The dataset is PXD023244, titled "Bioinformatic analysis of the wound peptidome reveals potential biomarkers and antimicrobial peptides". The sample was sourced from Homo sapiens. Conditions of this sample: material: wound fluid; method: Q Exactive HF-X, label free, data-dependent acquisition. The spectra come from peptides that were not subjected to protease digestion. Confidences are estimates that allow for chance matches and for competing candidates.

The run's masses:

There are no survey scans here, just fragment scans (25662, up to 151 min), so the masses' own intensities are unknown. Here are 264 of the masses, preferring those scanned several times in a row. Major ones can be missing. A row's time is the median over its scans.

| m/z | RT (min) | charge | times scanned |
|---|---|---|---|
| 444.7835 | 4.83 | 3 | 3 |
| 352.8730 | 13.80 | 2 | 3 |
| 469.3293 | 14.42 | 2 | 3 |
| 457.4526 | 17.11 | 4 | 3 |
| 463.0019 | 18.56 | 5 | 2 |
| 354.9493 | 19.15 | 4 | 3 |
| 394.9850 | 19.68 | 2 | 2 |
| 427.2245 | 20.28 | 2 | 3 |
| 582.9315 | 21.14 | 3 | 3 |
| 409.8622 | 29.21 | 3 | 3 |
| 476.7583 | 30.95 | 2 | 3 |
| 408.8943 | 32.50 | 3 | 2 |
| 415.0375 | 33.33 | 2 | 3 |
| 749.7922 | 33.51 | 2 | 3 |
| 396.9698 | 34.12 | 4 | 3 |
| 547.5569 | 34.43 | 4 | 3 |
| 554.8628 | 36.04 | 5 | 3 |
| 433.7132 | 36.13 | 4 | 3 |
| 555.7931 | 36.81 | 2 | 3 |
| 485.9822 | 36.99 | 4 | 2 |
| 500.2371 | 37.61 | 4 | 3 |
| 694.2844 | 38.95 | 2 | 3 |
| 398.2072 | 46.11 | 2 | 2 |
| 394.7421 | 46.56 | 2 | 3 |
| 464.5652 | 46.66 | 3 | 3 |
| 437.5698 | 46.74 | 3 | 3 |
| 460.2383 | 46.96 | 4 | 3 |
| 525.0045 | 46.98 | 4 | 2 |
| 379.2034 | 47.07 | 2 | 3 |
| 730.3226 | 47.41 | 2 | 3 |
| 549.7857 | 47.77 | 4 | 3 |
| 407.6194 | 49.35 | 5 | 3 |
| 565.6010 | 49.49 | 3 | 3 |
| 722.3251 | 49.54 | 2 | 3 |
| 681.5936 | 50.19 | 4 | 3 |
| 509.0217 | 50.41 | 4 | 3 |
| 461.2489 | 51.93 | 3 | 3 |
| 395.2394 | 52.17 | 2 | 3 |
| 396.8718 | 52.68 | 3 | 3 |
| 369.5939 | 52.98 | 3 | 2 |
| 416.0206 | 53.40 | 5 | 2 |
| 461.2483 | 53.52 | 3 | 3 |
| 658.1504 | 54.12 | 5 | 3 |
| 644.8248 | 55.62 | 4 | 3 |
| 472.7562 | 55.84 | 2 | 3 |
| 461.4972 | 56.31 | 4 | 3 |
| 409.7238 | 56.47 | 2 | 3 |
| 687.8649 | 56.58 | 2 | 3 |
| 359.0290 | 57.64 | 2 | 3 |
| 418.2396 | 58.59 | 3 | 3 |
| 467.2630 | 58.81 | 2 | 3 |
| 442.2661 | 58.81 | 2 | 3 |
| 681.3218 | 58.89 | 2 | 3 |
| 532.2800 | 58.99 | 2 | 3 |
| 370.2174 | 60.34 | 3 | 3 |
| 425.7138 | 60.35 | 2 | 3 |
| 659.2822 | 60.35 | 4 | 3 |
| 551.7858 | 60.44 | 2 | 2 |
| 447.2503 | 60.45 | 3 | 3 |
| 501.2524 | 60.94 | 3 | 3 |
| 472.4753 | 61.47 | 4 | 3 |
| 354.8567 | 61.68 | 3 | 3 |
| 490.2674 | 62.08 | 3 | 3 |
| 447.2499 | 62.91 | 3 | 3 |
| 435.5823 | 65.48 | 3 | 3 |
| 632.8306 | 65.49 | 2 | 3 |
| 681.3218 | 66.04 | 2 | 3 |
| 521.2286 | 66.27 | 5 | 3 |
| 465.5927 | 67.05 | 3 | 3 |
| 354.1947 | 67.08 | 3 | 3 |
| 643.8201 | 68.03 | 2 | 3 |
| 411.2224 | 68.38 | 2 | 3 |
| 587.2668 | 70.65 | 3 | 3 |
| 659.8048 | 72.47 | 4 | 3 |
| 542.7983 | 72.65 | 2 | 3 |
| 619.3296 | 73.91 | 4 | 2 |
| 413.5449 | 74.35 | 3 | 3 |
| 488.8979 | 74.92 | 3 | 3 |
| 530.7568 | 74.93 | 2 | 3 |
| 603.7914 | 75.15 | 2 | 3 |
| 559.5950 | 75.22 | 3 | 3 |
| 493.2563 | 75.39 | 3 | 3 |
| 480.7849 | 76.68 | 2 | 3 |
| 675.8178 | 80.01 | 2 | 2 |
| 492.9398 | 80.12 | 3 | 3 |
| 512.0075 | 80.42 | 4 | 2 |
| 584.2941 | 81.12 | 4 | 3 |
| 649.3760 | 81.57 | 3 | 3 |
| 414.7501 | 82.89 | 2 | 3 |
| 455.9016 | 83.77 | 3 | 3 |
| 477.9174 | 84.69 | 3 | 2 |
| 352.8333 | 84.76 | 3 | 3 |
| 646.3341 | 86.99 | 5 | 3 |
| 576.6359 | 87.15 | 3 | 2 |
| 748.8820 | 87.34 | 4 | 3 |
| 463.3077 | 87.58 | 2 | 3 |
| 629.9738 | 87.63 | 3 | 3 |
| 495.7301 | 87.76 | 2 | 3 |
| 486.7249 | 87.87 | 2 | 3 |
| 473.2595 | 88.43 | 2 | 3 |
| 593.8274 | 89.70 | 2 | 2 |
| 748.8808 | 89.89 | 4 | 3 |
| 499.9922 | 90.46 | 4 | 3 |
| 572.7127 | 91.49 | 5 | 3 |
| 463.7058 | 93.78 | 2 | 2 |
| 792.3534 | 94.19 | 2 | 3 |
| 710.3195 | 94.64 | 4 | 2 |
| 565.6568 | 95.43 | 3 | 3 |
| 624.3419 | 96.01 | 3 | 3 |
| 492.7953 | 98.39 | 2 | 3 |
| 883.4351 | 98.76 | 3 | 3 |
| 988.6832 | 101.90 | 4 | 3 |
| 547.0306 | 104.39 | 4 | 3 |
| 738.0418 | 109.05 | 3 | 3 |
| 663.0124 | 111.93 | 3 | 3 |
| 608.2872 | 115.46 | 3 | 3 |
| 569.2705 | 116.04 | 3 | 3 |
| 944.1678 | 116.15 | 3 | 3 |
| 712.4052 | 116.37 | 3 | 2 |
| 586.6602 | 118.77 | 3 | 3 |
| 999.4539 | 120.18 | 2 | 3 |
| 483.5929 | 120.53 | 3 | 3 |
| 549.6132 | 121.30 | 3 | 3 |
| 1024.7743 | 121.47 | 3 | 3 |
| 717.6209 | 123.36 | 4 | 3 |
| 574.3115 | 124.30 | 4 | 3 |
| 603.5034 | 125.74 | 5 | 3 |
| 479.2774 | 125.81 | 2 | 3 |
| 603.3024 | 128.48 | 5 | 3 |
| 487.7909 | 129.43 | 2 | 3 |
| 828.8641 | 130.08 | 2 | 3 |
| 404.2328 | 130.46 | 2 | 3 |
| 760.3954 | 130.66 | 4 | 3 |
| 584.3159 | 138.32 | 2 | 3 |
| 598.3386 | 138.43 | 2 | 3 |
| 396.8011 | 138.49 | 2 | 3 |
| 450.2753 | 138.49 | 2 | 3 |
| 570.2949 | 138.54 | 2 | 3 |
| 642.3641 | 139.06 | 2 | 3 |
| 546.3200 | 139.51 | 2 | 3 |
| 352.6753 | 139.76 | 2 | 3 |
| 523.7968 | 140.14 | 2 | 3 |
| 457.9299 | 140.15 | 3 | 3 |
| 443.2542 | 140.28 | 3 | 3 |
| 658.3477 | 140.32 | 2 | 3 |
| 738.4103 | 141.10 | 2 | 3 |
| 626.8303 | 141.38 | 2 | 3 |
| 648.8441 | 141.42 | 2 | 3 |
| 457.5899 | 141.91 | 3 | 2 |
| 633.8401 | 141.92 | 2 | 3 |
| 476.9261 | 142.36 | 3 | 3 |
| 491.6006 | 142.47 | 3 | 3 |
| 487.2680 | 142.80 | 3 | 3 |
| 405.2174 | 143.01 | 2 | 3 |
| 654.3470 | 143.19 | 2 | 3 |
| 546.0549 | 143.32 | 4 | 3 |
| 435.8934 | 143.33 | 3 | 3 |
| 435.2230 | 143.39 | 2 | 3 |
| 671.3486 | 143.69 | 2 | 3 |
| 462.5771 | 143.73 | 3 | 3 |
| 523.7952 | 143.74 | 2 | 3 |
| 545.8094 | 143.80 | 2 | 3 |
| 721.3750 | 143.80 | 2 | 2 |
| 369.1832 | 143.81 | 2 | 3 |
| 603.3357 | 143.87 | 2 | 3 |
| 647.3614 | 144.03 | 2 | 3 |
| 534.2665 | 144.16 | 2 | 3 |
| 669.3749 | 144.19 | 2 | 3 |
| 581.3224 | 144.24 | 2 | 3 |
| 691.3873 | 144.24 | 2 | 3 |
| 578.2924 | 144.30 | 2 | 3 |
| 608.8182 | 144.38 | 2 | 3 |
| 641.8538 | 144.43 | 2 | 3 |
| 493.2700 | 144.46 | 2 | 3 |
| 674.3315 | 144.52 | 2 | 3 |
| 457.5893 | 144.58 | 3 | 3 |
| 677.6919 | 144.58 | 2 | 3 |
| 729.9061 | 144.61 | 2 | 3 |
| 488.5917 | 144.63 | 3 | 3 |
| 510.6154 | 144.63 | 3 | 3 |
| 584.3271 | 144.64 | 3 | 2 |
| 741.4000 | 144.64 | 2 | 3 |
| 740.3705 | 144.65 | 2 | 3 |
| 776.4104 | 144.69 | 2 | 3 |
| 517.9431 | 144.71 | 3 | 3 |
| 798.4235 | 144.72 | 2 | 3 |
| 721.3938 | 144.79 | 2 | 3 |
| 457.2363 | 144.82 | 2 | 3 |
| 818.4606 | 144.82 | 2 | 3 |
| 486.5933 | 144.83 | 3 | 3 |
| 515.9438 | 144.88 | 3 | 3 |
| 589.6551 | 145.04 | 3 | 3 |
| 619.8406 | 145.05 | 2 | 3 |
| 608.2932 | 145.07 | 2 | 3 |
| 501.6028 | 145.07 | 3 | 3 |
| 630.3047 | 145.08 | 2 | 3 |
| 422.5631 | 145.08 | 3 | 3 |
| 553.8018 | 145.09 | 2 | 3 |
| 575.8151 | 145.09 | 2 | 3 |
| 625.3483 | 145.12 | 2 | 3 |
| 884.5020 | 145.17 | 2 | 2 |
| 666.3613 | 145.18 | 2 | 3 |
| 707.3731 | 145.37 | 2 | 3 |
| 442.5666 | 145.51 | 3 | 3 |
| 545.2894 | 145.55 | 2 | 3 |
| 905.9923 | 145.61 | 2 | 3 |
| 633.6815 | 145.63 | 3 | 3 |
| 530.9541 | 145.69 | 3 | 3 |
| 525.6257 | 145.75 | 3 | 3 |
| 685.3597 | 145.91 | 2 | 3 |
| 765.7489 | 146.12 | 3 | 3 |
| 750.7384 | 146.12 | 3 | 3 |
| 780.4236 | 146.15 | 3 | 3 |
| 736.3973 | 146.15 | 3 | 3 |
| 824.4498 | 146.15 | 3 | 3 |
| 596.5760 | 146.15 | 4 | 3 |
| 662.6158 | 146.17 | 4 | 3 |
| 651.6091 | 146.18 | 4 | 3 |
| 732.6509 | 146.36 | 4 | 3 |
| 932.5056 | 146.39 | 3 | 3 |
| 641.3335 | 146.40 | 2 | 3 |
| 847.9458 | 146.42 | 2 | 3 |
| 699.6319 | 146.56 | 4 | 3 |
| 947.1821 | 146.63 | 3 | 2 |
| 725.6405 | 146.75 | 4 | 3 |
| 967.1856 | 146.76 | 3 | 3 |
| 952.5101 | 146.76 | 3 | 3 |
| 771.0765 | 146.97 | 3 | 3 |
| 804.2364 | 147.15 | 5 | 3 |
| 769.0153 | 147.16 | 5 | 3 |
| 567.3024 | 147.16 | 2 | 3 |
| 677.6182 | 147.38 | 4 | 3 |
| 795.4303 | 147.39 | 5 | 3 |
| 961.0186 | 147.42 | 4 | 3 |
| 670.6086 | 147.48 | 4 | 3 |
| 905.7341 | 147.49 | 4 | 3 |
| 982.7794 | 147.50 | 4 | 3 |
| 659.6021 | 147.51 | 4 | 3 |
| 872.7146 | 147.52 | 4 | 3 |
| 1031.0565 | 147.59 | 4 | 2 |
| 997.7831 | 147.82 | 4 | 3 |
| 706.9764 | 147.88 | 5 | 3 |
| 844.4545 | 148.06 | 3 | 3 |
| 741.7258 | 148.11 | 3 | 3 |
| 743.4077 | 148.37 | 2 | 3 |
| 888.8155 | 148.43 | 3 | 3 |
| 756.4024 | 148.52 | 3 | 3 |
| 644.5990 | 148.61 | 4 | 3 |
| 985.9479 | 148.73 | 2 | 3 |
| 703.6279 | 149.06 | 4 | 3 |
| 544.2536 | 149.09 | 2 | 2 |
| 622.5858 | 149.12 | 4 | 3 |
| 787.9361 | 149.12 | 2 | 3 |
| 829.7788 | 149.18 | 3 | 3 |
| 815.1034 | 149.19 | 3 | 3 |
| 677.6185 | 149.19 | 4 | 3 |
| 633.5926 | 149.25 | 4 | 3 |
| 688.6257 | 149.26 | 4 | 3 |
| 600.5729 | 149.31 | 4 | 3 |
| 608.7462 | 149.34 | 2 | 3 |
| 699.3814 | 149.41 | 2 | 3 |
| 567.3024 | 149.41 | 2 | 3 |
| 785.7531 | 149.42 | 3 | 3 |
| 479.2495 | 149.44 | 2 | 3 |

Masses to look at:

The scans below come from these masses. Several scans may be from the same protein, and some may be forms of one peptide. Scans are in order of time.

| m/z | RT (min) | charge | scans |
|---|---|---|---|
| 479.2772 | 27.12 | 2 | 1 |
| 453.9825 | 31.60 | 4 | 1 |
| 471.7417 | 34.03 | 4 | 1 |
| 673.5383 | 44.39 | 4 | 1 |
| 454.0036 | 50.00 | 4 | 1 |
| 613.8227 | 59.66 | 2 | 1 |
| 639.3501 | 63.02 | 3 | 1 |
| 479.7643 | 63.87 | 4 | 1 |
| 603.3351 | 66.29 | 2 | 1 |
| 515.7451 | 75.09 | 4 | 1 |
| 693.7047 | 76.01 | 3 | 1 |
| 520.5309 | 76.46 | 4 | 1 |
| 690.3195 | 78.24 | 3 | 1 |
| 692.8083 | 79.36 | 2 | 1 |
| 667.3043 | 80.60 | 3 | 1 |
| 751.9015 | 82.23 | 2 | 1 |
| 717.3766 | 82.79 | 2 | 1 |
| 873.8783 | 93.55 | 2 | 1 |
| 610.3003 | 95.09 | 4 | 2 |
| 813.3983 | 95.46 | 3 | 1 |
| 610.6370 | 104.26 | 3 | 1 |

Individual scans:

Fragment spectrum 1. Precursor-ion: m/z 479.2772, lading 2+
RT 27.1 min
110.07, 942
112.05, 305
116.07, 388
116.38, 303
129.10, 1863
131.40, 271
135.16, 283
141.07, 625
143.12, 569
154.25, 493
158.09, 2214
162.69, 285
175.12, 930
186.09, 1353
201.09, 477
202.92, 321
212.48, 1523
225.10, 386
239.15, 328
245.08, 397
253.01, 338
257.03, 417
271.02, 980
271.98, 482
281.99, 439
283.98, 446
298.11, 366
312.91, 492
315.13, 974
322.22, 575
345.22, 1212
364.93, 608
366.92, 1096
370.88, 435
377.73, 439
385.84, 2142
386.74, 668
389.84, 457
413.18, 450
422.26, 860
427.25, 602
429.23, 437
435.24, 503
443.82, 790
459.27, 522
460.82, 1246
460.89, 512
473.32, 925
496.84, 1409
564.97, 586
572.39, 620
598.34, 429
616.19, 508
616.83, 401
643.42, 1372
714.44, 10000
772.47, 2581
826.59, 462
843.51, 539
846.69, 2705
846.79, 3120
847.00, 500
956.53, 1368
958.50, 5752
Shortlist:
1. NAEAVKGLR: 0.99
Assigned peaks: 158.09 -> a_2 | 175.12 -> y_1 | 186.09 -> b_2 | 298.11 -> b_3-NH3 | 315.13 -> b_3 | 322.22 -> y_6^2+ | 345.22 -> y_3 | 377.73 -> y_7-H2O^2+ | 386.74 -> y_7^2+ | 422.26 -> y_8^2+ | 473.32 -> y_4 | 572.39 -> y_5 | 643.42 -> y_6 | 772.47 -> y_7 | 843.51 -> y_8

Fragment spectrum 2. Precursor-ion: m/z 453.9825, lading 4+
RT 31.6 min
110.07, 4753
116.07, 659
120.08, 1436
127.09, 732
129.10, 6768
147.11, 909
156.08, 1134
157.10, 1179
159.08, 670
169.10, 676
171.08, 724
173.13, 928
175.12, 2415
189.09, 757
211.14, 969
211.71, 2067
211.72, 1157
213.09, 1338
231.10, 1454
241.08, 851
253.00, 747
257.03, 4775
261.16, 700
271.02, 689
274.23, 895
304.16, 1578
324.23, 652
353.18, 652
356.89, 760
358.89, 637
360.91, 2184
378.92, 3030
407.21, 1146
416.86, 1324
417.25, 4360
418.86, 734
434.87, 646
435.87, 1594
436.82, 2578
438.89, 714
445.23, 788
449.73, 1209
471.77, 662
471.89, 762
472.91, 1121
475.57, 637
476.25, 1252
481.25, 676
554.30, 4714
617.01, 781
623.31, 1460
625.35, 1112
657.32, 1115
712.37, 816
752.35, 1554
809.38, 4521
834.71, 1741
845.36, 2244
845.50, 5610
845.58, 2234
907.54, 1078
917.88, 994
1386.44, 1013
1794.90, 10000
Shortlist:
1. EELKKEQDTSAHLER: 0.99
Assigned peaks: 110.07 -> immonium H | 175.12 -> y_1 | 231.10 -> a_2 | 241.08 -> b_2-H2O | 304.16 -> y_2 | 407.21 -> y_7^2+ | 417.25 -> y_3 | 449.73 -> parent-NH3^4+ | 481.25 -> y_12^3+ | 554.30 -> y_4 | 625.35 -> y_5 | 657.32 -> y_11^2+ | 712.37 -> y_6

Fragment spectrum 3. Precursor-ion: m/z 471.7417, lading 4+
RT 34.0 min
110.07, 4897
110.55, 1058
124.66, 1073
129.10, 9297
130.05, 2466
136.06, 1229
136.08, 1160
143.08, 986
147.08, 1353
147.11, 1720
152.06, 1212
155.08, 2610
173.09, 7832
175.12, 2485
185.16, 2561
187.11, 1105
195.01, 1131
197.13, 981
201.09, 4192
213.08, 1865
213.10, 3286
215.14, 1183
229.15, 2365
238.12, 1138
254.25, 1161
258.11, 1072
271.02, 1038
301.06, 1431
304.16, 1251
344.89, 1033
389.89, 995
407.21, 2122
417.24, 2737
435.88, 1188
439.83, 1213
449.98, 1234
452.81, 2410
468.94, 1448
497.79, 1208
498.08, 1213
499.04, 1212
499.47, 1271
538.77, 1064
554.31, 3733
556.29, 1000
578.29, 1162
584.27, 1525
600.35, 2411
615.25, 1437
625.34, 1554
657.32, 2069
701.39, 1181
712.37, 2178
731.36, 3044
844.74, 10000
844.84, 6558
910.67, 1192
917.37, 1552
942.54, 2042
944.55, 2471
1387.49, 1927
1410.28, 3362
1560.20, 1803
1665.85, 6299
Compared with scan 2, this peptide measures about 71.04 Da heavier. The peaks in common include scan 2's y_1, y_2, y_3, y_4, y_5, y_6, y_7^2+ and y_11^2+.
Shortlist:
1. AEELKKEQDTSAHLER: 0.99
Assigned peaks: 110.07 -> immonium H | 173.09 -> a_2 | 175.12 -> y_1 | 201.09 -> b_2 | 304.16 -> y_2 | 407.21 -> y_7^2+ | 417.24 -> y_3 | 554.31 -> y_4 | 578.29 -> b_10-NH3^2+ | 584.27 -> y_10-H2O^2+ | 625.34 -> y_5 | 657.32 -> y_11^2+ | 712.37 -> y_6 | 1665.85 -> y_14-H2O

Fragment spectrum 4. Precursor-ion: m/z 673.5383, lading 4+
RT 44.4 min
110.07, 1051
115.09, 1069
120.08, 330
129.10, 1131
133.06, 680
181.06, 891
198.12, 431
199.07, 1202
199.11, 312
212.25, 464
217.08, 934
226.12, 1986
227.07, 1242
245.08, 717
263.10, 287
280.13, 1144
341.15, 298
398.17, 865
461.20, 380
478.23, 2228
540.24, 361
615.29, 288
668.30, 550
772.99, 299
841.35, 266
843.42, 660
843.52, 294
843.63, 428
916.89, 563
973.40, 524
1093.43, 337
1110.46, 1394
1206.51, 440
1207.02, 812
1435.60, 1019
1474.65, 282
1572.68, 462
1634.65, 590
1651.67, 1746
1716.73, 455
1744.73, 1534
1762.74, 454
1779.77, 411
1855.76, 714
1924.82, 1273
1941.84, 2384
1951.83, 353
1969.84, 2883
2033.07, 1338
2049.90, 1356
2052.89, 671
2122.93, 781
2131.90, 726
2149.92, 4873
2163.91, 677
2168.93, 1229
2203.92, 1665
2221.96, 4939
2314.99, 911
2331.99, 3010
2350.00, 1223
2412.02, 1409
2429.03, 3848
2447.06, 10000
Shortlist:
1. EDPQGDAAQKTDTSHHDQDHPTFN: 0.99
Assigned peaks: 110.07 -> immonium H | 120.08 -> immonium F | 133.06 -> y_1 | 198.12 -> int(PQ-CO) | 199.11 -> int(PT) | 217.08 -> a_2 | 226.12 -> int(PQ) | 227.07 -> b_2-H2O | 245.08 -> b_2 | 263.10 -> y_2-NH3 | 280.13 -> y_2 | 341.15 -> int(DPQ) | 398.17 -> int(DPQG) | 461.20 -> y_4-NH3 | 478.23 -> y_4 | 540.24 -> int(PQGDAA) | 615.29 -> y_5 | 841.35 -> y_7-NH3 | 973.40 -> y_8 | 1093.43 -> y_9-NH3 | 1110.46 -> y_9 | 1206.51 -> b_22^2+ | 1207.02 -> b_22^2+ isotope | 1435.60 -> y_12 | 1634.65 -> y_14-NH3 | 1651.67 -> y_14 | 1762.74 -> y_15-NH3 | 1779.77 -> y_15 | 2049.90 -> y_18 | 2203.92 -> y_20-H2O | 2221.96 -> y_20 | 2331.99 -> y_21-H2O | 2350.00 -> y_21 | 2412.02 -> b_22 | 2429.03 -> y_22-H2O | 2447.06 -> y_22

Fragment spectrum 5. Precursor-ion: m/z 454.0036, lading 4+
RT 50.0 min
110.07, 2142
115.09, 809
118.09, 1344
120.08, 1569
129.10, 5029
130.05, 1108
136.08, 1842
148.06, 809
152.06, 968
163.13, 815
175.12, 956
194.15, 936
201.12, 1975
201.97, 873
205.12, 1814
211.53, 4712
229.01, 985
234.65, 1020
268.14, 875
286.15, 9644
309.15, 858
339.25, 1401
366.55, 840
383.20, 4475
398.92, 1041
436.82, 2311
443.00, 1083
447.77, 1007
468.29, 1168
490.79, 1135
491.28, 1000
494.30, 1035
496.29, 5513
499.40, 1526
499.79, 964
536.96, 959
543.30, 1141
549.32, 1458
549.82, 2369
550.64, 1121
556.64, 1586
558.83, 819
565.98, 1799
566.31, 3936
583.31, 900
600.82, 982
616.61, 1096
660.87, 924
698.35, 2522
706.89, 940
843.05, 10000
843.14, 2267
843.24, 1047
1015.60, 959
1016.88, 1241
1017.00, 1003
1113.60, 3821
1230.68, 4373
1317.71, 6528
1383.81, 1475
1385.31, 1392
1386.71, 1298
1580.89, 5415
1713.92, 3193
Shortlist:
1. (+42.01)-SRPLSDQEKRKQISV: 0.99
Assigned peaks: 118.09 -> y_1 | 130.05 -> b_1 | 205.12 -> y_2 | 268.14 -> b_2-H2O | 286.15 -> b_2 | 383.20 -> b_3 | 468.29 -> a_4 | 494.30 -> y_8^2+ | 496.29 -> b_4 | 536.96 -> b_13^3+ | 549.32 -> y_9-H2O^2+ | 549.82 -> y_9-NH3^2+ | 565.98 -> b_14^3+ | 698.35 -> b_6 | 706.89 -> y_12-H2O^2+ | 1230.68 -> y_10 | 1317.71 -> y_11

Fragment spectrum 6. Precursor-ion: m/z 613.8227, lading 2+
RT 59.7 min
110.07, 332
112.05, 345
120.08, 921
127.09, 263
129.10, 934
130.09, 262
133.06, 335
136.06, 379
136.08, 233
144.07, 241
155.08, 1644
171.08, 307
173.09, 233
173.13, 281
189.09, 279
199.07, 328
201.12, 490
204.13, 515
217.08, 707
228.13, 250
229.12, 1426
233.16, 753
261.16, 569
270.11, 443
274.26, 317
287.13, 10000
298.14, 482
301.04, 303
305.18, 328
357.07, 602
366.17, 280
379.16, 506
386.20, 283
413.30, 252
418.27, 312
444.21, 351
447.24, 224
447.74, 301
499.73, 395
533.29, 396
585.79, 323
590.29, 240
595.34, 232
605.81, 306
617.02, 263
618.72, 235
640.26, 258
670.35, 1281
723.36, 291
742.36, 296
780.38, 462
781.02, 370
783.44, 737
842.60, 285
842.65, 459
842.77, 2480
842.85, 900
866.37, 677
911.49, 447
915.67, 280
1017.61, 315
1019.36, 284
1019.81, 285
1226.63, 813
Shortlist:
1. DTVQIHDITGK: 0.99
Assigned peaks: 110.07 -> immonium H | 129.10 -> y_1-H2O | 130.09 -> y_1-NH3 | 189.09 -> a_2 | 199.07 -> b_2-H2O | 204.13 -> y_2 | 217.08 -> b_2 | 298.14 -> b_3-H2O | 305.18 -> y_3 | 418.27 -> y_4 | 444.21 -> b_4 | 447.24 -> y_8-H2O^2+ | 447.74 -> y_8-NH3^2+ | 533.29 -> y_5 | 670.35 -> y_6 | 783.44 -> y_7 | 911.49 -> y_8 | 1226.63 -> parent

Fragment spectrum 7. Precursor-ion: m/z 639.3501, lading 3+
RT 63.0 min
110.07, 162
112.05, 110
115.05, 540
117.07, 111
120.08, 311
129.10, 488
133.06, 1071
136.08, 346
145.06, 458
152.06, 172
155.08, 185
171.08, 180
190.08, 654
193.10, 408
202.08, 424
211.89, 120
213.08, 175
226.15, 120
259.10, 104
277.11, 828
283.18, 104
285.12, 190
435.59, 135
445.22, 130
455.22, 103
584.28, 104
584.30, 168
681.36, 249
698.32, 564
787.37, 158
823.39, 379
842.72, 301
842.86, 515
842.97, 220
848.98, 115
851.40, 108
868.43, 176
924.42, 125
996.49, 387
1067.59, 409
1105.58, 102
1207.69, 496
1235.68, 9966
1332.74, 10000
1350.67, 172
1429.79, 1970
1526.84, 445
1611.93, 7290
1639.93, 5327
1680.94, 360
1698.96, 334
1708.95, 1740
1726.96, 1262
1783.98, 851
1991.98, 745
Shortlist:
1. KREEAPSLRPAPPPISGGG: 0.90
Assigned peaks: 115.05 -> y_2-H2O | 117.07 -> int(SG-CO) | 133.06 -> y_2 | 145.06 -> int(SG) | 190.08 -> y_3 | 202.08 -> int(SGG) | 259.10 -> y_4-H2O | 277.11 -> y_4 | 584.30 -> y_7 | 681.36 -> y_8 | 1067.59 -> b_9 | 1207.69 -> a_11 | 1235.68 -> b_11 | 1332.74 -> b_12 | 1429.79 -> b_13 | 1526.84 -> b_14 | 1611.93 -> a_15 | 1639.93 -> b_15 | 1698.96 -> a_16 | 1708.95 -> b_16-H2O | 1726.96 -> b_16 | 1783.98 -> b_17

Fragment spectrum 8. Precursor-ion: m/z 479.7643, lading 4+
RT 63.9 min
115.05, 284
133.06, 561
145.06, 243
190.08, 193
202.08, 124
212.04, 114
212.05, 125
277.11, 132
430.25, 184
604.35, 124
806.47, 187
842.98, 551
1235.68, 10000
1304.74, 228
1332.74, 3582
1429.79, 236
Same neutral mass as scan 7, in a different charge state. Recurring here: scan 7's b_11, b_12, b_13, y_2, y_3 and y_4.
Shortlist:
1. KREEAPSLRPAPPPISGGG: 0.90
Assigned peaks: 115.05 -> y_2-H2O | 133.06 -> y_2 | 145.06 -> int(SG) | 190.08 -> y_3 | 202.08 -> int(SGG) | 277.11 -> y_4 | 1235.68 -> b_11 | 1304.74 -> a_12 | 1332.74 -> b_12 | 1429.79 -> b_13

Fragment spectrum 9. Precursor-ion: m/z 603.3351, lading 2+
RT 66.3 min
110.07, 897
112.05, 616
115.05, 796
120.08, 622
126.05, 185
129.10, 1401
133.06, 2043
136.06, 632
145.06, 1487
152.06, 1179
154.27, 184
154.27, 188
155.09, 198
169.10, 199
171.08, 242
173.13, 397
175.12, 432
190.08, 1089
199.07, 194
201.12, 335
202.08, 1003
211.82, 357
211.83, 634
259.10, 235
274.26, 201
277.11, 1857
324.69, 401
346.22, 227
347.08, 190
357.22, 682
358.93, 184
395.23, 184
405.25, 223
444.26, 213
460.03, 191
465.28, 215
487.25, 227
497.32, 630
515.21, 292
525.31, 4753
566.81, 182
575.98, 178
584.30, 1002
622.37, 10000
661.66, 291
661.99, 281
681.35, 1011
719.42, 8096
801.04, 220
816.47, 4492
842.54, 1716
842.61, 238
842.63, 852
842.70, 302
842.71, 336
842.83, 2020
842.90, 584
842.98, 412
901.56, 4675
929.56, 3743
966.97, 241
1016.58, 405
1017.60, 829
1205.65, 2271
Against scan 8, the neutral mass is about 710.37 Da lighter. Shared peaks include scan 8's y_2, y_3 and y_4. Moved by the same mass: that scan's b_11 to 525.31 (b_5 here), b_12 to 622.37 (b_6 here), b_13 to 719.42 (b_7 here).
Shortlist:
1. SLRPAPPPISGGG: 0.99
Assigned peaks: 115.05 -> y_2-H2O | 133.06 -> y_2 | 145.06 -> int(SG) | 169.10 -> int(PA) | 173.13 -> a_2 | 190.08 -> y_3 | 201.12 -> b_2 | 202.08 -> int(SGG) | 259.10 -> y_4-H2O | 277.11 -> y_4 | 357.22 -> b_3 | 395.23 -> int(PPIS) | 405.25 -> int(PPPI) | 465.28 -> b_9^2+ | 487.25 -> y_6 | 497.32 -> a_5 | 525.31 -> b_5 | 584.30 -> y_7 | 622.37 -> b_6 | 681.35 -> y_8 | 719.42 -> b_7 | 816.47 -> b_8 | 901.56 -> a_9 | 929.56 -> b_9 | 1016.58 -> b_10

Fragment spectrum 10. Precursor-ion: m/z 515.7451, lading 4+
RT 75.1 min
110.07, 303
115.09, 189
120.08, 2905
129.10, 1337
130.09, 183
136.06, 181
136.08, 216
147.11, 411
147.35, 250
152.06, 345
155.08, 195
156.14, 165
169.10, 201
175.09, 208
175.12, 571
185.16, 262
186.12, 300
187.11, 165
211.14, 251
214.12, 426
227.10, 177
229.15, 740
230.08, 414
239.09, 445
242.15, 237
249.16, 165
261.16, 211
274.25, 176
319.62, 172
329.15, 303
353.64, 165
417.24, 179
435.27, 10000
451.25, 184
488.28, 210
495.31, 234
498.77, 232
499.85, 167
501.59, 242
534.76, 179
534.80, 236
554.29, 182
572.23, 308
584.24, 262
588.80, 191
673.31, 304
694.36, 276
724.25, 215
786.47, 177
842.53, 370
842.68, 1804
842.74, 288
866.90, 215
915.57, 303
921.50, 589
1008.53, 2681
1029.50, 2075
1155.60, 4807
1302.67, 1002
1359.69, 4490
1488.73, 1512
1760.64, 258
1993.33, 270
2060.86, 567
Shortlist:
1. VNDNEEGFFSARGHRPLD: 0.99
Assigned peaks: 110.07 -> immonium H | 120.08 -> immonium F | 186.12 -> a_2 | 211.14 -> int(PL) | 214.12 -> b_2 | 230.08 -> int(ND) | 329.15 -> b_3 | 572.23 -> b_5 | 694.36 -> y_6 | 921.50 -> y_8 | 1008.53 -> y_9 | 1155.60 -> y_10 | 1302.67 -> y_11 | 1359.69 -> y_12 | 1488.73 -> y_13

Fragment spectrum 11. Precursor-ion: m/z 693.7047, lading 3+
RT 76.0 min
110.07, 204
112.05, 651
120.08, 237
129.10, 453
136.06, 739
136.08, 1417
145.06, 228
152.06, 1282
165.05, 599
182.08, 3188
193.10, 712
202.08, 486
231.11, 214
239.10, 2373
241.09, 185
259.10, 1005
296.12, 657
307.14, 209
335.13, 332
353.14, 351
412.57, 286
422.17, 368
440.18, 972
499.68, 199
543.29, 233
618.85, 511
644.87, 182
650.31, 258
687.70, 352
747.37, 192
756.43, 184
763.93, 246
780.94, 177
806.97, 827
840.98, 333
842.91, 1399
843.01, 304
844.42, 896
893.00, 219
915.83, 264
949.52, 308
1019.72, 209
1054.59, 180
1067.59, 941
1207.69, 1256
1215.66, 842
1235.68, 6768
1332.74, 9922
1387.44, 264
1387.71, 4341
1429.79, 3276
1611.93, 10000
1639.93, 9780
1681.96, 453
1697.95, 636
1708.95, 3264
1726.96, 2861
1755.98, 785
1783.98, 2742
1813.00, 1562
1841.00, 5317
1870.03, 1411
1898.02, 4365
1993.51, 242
Against scan 7, this peptide measures about 163.06 Da heavier. The peaks in common include that scan's b_9, b_11, b_12, b_13, b_15, b_16 and b_17. Shifted by that mass: that scan's y_2 to 296.12 (y_3 here), y_3 to 353.14 (y_4 here), y_4 to 440.18 (y_5 here), y_7 to 747.37 (y_8 here), y_8 to 844.42 (y_9 here).
Shortlist:
1. KREEAPSLRPAPPPISGGGY: 0.99
Assigned peaks: 136.08 -> immonium Y | 145.06 -> int(SG) | 182.08 -> y_1 | 202.08 -> int(SGG) | 239.10 -> y_2 | 259.10 -> int(SGGG) | 296.12 -> y_3 | 335.13 -> y_4-H2O | 353.14 -> y_4 | 422.17 -> y_5-H2O | 440.18 -> y_5 | 543.29 -> b_4 | 650.31 -> y_7 | 687.70 -> parent-H2O^3+ | 747.37 -> y_8 | 763.93 -> b_14^2+ | 844.42 -> y_9 | 949.52 -> b_19^2+ | 1067.59 -> b_9 | 1207.69 -> a_11 | 1235.68 -> b_11 | 1332.74 -> b_12 | 1429.79 -> b_13 | 1611.93 -> a_15 | 1639.93 -> b_15 | 1708.95 -> b_16-H2O | 1726.96 -> b_16 | 1755.98 -> a_17 | 1783.98 -> b_17 | 1813.00 -> a_18 | 1841.00 -> b_18 | 1870.03 -> a_19 | 1898.02 -> b_19

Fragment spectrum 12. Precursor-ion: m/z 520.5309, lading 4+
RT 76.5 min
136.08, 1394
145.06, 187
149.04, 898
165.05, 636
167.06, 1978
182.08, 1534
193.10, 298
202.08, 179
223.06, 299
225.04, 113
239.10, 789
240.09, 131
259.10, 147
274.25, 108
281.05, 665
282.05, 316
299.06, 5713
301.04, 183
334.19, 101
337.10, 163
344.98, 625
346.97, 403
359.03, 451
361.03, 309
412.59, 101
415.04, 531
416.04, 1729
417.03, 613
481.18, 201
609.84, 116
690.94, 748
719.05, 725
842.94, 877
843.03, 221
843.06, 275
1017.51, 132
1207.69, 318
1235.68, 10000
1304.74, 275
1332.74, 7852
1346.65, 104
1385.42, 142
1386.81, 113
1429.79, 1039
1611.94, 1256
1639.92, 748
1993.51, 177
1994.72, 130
Same neutral mass as scan 11, at another charge and at about the same time. Shared peaks include that scan's b_11, b_12, b_13, b_15, y_1 and y_2.
Shortlist:
1. KREEAPSLRPAPPPISGGGY: 0.90
Assigned peaks: 136.08 -> immonium Y | 145.06 -> int(SG) | 182.08 -> y_1 | 202.08 -> int(SGG) | 239.10 -> y_2 | 259.10 -> int(SGGG) | 609.84 -> b_11-NH3^2+ | 1207.69 -> a_11 | 1235.68 -> b_11 | 1304.74 -> a_12 | 1332.74 -> b_12 | 1429.79 -> b_13 | 1611.94 -> a_15 | 1639.92 -> b_15

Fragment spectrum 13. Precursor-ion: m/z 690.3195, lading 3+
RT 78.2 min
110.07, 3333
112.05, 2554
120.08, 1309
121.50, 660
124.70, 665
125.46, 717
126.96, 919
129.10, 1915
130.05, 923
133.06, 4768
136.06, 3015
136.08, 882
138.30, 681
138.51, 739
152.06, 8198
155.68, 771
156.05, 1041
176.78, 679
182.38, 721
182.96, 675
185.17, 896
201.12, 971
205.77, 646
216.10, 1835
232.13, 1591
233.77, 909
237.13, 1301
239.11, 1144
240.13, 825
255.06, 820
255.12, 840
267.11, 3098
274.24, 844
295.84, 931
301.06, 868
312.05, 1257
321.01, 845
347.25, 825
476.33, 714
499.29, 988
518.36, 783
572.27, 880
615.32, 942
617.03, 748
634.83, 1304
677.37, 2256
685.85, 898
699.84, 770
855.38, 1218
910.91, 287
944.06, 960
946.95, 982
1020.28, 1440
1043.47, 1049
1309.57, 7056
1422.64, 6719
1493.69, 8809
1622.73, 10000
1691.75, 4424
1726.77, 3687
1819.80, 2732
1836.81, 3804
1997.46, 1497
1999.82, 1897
Shortlist:
1. HELEEAEERADIAESQVN: 0.99
Assigned peaks: 110.07 -> immonium H | 133.06 -> y_1 | 216.10 -> int(SQ) | 232.13 -> y_2 | 239.11 -> a_2 | 255.12 -> b_4^2+ | 267.11 -> b_2 | 855.38 -> b_15^2+ | 910.91 -> b_16-NH3^2+ | 1309.57 -> b_11 | 1422.64 -> b_12 | 1493.69 -> b_13 | 1622.73 -> b_14 | 1691.75 -> b_15-H2O | 1819.80 -> b_16-H2O

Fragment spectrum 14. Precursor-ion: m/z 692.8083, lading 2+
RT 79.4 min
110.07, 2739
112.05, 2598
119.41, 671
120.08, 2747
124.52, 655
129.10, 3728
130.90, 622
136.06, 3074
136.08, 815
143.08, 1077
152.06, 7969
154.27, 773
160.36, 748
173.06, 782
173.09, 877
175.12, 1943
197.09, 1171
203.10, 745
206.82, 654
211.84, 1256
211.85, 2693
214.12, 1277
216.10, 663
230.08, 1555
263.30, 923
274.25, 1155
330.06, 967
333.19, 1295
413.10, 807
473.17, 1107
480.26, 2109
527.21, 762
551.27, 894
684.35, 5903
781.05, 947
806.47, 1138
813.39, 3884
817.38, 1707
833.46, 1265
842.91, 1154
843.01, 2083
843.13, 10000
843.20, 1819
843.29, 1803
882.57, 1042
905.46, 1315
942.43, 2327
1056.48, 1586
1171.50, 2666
Compared with scan 10, the neutral mass is about 675.35 Da lighter. The peaks in common include that scan's b_2. Shifted by that mass: scan 10's y_9 to 333.19 (y_3 here), y_10 to 480.26 (y_4 here), y_12 to 684.35 (y_6 here), y_13 to 813.39 (y_7 here).
Shortlist:
1. VNDNEEGFFSAR: 0.99
Assigned peaks: 120.08 -> immonium F | 175.12 -> y_1 | 197.09 -> b_2-NH3 | 214.12 -> b_2 | 333.19 -> y_3 | 473.17 -> int(NDNE) | 480.26 -> y_4 | 684.35 -> y_6 | 813.39 -> y_7 | 942.43 -> y_8 | 1056.48 -> y_9 | 1171.50 -> y_10

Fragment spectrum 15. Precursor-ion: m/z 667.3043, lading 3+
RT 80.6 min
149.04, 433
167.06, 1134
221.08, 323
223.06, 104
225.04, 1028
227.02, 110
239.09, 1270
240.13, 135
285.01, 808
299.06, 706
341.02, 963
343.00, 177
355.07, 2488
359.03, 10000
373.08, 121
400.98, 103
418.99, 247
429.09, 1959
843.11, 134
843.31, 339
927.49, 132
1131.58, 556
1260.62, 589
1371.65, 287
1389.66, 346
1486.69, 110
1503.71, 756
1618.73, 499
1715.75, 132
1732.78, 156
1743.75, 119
Shortlist:
1. (-17.03)-QGVNDNEEGFFSARGHRP: 0.90
Assigned peaks: 240.13 -> a_3 | 927.49 -> y_8 | 1131.58 -> y_10 | 1260.62 -> y_11 | 1371.65 -> y_12-H2O | 1389.66 -> y_12 | 1486.69 -> y_13-NH3 | 1503.71 -> y_13 | 1618.73 -> y_14 | 1715.75 -> y_15-NH3 | 1732.78 -> y_15

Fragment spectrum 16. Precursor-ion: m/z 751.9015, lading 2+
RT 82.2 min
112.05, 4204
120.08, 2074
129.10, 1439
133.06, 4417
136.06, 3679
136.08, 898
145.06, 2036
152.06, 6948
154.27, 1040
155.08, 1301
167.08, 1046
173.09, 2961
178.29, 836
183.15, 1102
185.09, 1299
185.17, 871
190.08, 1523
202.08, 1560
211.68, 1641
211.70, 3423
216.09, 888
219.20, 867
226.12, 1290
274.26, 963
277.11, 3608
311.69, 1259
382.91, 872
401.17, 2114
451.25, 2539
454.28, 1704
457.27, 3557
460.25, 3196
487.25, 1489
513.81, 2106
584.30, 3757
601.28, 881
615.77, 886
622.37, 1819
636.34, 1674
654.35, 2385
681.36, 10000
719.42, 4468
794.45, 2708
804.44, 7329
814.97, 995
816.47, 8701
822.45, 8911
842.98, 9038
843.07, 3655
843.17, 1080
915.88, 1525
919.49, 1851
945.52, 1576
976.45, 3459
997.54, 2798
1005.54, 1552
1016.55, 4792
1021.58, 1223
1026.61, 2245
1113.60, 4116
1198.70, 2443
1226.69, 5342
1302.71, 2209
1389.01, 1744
Compared with scan 9, this peptide measures about 297.13 Da heavier. Shared peaks include scan 9's y_2, y_3, y_4, y_6, y_7 and y_8. Moved by the same mass: scan 9's b_3 to 654.35 (b_6 here), b_5 to 822.45 (b_8 here), b_6 to 919.49 (b_9 here), b_7 to 1016.55 (b_10 here), b_8 to 1113.60 (b_11 here).
Shortlist:
1. EAPSLRPAPPPISGGG: 0.99
Assigned peaks: 133.06 -> y_2 | 145.06 -> int(SG) | 167.08 -> int(PS-H2O) | 173.09 -> a_2 | 185.09 -> int(PS) | 190.08 -> y_3 | 202.08 -> int(SGG) | 277.11 -> y_4 | 451.25 -> b_9-H2O^2+ | 454.28 -> int(PSLR) | 460.25 -> b_9^2+ | 487.25 -> y_6 | 584.30 -> y_7 | 622.37 -> int(PSLRPA) | 636.34 -> b_6-H2O | 654.35 -> b_6 | 681.36 -> y_8 | 794.45 -> a_8 | 804.44 -> b_8-H2O | 822.45 -> b_8 | 919.49 -> b_9 | 1005.54 -> y_11 | 1016.55 -> b_10 | 1113.60 -> b_11 | 1198.70 -> a_12 | 1226.69 -> b_12 | 1302.71 -> y_14

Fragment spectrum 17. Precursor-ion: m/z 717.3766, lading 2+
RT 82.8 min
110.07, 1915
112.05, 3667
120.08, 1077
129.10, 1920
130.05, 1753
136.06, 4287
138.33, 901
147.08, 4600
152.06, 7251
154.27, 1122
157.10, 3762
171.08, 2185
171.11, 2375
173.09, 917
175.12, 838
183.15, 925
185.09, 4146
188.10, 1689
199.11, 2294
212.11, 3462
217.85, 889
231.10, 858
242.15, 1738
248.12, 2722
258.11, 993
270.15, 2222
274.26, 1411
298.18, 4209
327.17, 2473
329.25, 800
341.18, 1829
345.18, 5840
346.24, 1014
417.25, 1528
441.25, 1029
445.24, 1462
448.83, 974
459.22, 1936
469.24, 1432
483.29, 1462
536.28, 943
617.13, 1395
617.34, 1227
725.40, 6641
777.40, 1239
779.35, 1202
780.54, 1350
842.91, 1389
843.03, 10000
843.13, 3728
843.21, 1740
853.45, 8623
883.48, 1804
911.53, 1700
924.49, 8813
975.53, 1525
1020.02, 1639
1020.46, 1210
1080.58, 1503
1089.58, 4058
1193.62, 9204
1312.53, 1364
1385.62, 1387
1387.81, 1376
Shortlist:
1. SPLFM(+15.99)GKVVNPTQ: 0.99
Assigned peaks: 120.08 -> immonium F | 130.05 -> y_1-NH3 | 147.08 -> y_1 | 157.10 -> a_2 | 185.09 -> b_2 | 231.10 -> y_2-NH3 | 248.12 -> y_2 | 298.18 -> b_3 | 327.17 -> y_3-H2O | 345.18 -> y_3 | 417.25 -> a_4 | 445.24 -> b_4 | 459.22 -> y_4 | 536.28 -> b_10-H2O^2+ | 777.40 -> b_7 | 911.53 -> b_9-CH4SO | 975.53 -> b_9 | 1089.58 -> b_10

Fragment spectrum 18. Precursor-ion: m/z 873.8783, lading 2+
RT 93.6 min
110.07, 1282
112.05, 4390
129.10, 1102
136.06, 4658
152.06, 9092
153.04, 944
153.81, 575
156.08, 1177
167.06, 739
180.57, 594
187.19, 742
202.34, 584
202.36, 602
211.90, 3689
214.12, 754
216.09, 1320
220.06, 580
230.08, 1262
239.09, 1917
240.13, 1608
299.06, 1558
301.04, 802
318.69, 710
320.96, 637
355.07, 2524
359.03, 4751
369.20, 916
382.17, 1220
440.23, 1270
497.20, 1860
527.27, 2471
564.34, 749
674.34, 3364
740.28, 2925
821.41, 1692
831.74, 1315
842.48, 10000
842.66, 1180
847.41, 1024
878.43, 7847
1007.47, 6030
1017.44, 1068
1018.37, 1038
Relative to scan 15, the neutral mass is about 253.15 Da lighter. Moved by the same mass: that scan's y_8 to 674.34 (y_6 here), y_10 to 878.43 (y_8 here), y_11 to 1007.47 (y_9 here).
Shortlist:
1. (-17.03)-QGVNDNEEGFFSARGH: 0.99
Assigned peaks: 110.07 -> immonium H | 156.08 -> y_1 | 240.13 -> a_3 | 369.20 -> y_3 | 382.17 -> b_4 | 440.23 -> y_4 | 497.20 -> b_5 | 527.27 -> y_5 | 674.34 -> y_6 | 740.28 -> b_7 | 821.41 -> y_7 | 878.43 -> y_8 | 1007.47 -> y_9

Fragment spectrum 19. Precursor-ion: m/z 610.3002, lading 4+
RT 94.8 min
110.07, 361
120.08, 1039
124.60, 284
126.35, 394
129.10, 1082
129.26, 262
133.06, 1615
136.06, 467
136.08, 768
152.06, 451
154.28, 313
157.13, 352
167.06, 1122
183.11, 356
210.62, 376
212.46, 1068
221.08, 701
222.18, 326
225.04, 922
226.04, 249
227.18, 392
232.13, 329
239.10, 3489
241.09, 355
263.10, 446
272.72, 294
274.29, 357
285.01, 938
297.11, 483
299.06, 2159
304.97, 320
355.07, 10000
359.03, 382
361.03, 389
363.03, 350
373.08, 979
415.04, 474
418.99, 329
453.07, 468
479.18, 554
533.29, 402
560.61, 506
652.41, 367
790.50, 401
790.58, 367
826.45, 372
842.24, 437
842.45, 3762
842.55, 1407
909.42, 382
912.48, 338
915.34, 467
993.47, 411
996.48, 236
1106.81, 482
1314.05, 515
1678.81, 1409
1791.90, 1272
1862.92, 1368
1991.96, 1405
Against scan 13, the neutral mass is about 369.24 Da heavier. The peaks in common include that scan's y_1 and y_2. Shifted by that mass: scan 13's b_11 to 1678.81 (b_14 here), b_12 to 1791.90 (b_15 here), b_13 to 1862.92 (b_16 here), b_14 to 1991.96 (b_17 here).
Shortlist:
1. KLQHELEEAEERADIAESQVN: 0.90
Assigned peaks: 110.07 -> immonium H | 133.06 -> y_1 | 232.13 -> y_2 | 996.48 -> b_17^2+ | 1678.81 -> b_14 | 1791.90 -> b_15 | 1862.92 -> b_16 | 1991.96 -> b_17

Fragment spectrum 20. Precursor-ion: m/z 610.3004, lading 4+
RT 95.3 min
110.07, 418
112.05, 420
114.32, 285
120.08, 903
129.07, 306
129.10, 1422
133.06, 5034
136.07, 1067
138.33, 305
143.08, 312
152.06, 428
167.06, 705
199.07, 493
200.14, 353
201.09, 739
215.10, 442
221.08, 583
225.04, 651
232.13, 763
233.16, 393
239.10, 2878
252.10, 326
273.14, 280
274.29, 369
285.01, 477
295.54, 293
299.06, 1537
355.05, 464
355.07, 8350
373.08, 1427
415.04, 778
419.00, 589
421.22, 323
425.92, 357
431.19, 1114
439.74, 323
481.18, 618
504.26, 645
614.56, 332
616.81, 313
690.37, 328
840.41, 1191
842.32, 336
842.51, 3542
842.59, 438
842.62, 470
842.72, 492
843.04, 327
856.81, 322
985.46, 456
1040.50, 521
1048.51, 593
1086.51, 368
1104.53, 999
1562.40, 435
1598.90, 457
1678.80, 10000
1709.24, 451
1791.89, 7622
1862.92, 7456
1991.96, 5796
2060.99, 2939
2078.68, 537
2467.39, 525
Same precursor as scan 19. Shared peaks include scan 19's b_14, b_15, b_16, b_17, y_1 and y_2.
Shortlist:
1. KLQHELEEAEERADIAESQVN: 0.90
Assigned peaks: 110.07 -> immonium H | 133.06 -> y_1 | 201.09 -> int(EA) | 215.10 -> y_2-NH3 | 232.13 -> y_2 | 439.74 -> b_7^2+ | 504.26 -> b_8^2+ | 1678.80 -> b_14 | 1791.89 -> b_15 | 1862.92 -> b_16 | 1991.96 -> b_17 | 2060.99 -> b_18-H2O

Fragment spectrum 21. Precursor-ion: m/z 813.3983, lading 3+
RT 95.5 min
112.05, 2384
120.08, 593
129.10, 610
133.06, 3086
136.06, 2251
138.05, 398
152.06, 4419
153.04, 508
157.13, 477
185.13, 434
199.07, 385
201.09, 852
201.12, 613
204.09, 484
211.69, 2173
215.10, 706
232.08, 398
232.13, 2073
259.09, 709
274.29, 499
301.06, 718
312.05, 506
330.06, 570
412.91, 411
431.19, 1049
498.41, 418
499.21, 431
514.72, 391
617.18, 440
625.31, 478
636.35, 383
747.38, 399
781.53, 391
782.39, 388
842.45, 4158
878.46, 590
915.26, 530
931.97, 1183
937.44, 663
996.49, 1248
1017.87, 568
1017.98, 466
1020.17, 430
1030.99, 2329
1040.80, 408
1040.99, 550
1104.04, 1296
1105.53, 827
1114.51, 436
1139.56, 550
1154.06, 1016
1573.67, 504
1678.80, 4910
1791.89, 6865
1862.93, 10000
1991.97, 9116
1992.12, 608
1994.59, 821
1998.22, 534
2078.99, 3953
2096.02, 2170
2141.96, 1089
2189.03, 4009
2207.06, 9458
The same neutral mass as scan 20, at another charge and at about the same time. The peaks in common include scan 20's b_14, b_15, b_16, b_17, y_1 and y_2.
Shortlist:
1. KLQHELEEAEERADIAESQVN: 0.99
Assigned peaks: 133.06 -> y_1 | 157.13 -> int(IA-CO) | 185.13 -> int(IA) | 201.09 -> int(EA) | 215.10 -> y_2-NH3 | 232.13 -> y_2 | 259.09 -> int(EE) | 636.35 -> b_5 | 782.39 -> b_13^2+ | 931.97 -> b_16^2+ | 996.49 -> b_17^2+ | 1030.99 -> b_18-H2O^2+ | 1104.04 -> b_19^2+ | 1678.80 -> b_14 | 1791.89 -> b_15 | 1862.93 -> b_16 | 1991.97 -> b_17 | 2078.99 -> b_18 | 2189.03 -> b_19-H2O | 2207.06 -> b_19

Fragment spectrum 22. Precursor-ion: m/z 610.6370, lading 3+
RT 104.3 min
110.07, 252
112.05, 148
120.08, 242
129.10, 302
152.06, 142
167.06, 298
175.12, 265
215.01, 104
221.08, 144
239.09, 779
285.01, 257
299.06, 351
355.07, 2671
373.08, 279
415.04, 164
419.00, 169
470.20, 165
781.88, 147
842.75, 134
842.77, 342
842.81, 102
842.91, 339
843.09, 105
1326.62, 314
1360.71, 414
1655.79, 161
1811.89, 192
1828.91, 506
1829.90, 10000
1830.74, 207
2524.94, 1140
Shortlist:
1. (-17.03)-QRSDLSRELEEISER: 0.90
Assigned peaks: 175.12 -> y_1 | 470.20 -> b_4 | 781.88 -> y_13^2+ | 1326.62 -> b_11 | 1360.71 -> y_11 | 1655.79 -> b_14 | 1829.90 -> parent

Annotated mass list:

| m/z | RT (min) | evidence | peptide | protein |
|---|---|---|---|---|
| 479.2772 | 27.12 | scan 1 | NAEAVKGLR | MYH2 (or a close relative) |
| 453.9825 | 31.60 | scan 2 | EELKKEQDTSAHLER | MYH2 (or a close relative) |
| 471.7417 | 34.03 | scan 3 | AEELKKEQDTSAHLER | MYH2 (or a close relative) |
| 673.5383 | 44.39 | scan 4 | EDPQGDAAQKTDTSHHDQDHPTFN | SERPINA1 |
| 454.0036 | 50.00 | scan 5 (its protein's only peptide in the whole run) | (+42.01)-SRPLSDQEKRKQISV | PYGM (rests on one peptide) |
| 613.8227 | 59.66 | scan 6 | DTVQIHDITGK | FGG |
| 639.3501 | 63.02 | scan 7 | KREEAPSLRPAPPPISGGG | FGB |
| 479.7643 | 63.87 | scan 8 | KREEAPSLRPAPPPISGGG | FGB |
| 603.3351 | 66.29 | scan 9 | SLRPAPPPISGGG | FGB |
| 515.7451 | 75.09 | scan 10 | VNDNEEGFFSARGHRPLD | FGB |
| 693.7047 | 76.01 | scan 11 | KREEAPSLRPAPPPISGGGY | FGB |
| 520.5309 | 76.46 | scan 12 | KREEAPSLRPAPPPISGGGY | FGB |
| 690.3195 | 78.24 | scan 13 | HELEEAEERADIAESQVN | MYH2 (or a close relative) |
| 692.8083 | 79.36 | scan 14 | VNDNEEGFFSAR | FGB |
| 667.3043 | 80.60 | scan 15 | (-17.03)-QGVNDNEEGFFSARGHRP | FGB |
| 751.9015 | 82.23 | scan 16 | EAPSLRPAPPPISGGG | FGB |
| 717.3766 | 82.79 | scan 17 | SPLFM(+15.99)GKVVNPTQ | SERPINA1 |
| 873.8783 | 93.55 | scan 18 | (-17.03)-QGVNDNEEGFFSARGH | FGB |
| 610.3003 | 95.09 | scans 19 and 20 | KLQHELEEAEERADIAESQVN | MYH2 (or a close relative) |
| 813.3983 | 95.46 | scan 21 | KLQHELEEAEERADIAESQVN | MYH2 (or a close relative) |
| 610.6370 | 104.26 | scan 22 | (-17.03)-QRSDLSRELEEISER | MYH2 (or a close relative) |

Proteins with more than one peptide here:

- Scans 1, 2, 3, 13, 19, 20, 21 and 22: 6 peptides of Myosin-2 (MYH2, Q9UKX2). These scans cover residues 1141-1155, 1772-1787, 1839-1847 and 1904-1924 of its 1941 residues. Each could also come from a close relative.
- Scans 4 and 17: 2 peptides of Alpha-1-antitrypsin (SERPINA1, P01009). These scans cover residues 25-48 and 405-417 of its 418 residues.
- Scans 7, 8, 9, 10, 11, 12, 14, 15, 16 and 18: 8 peptides of Fibrinogen beta chain (FGB, P02675). These scans cover residues 31-50 and 52-71 of its 491 residues.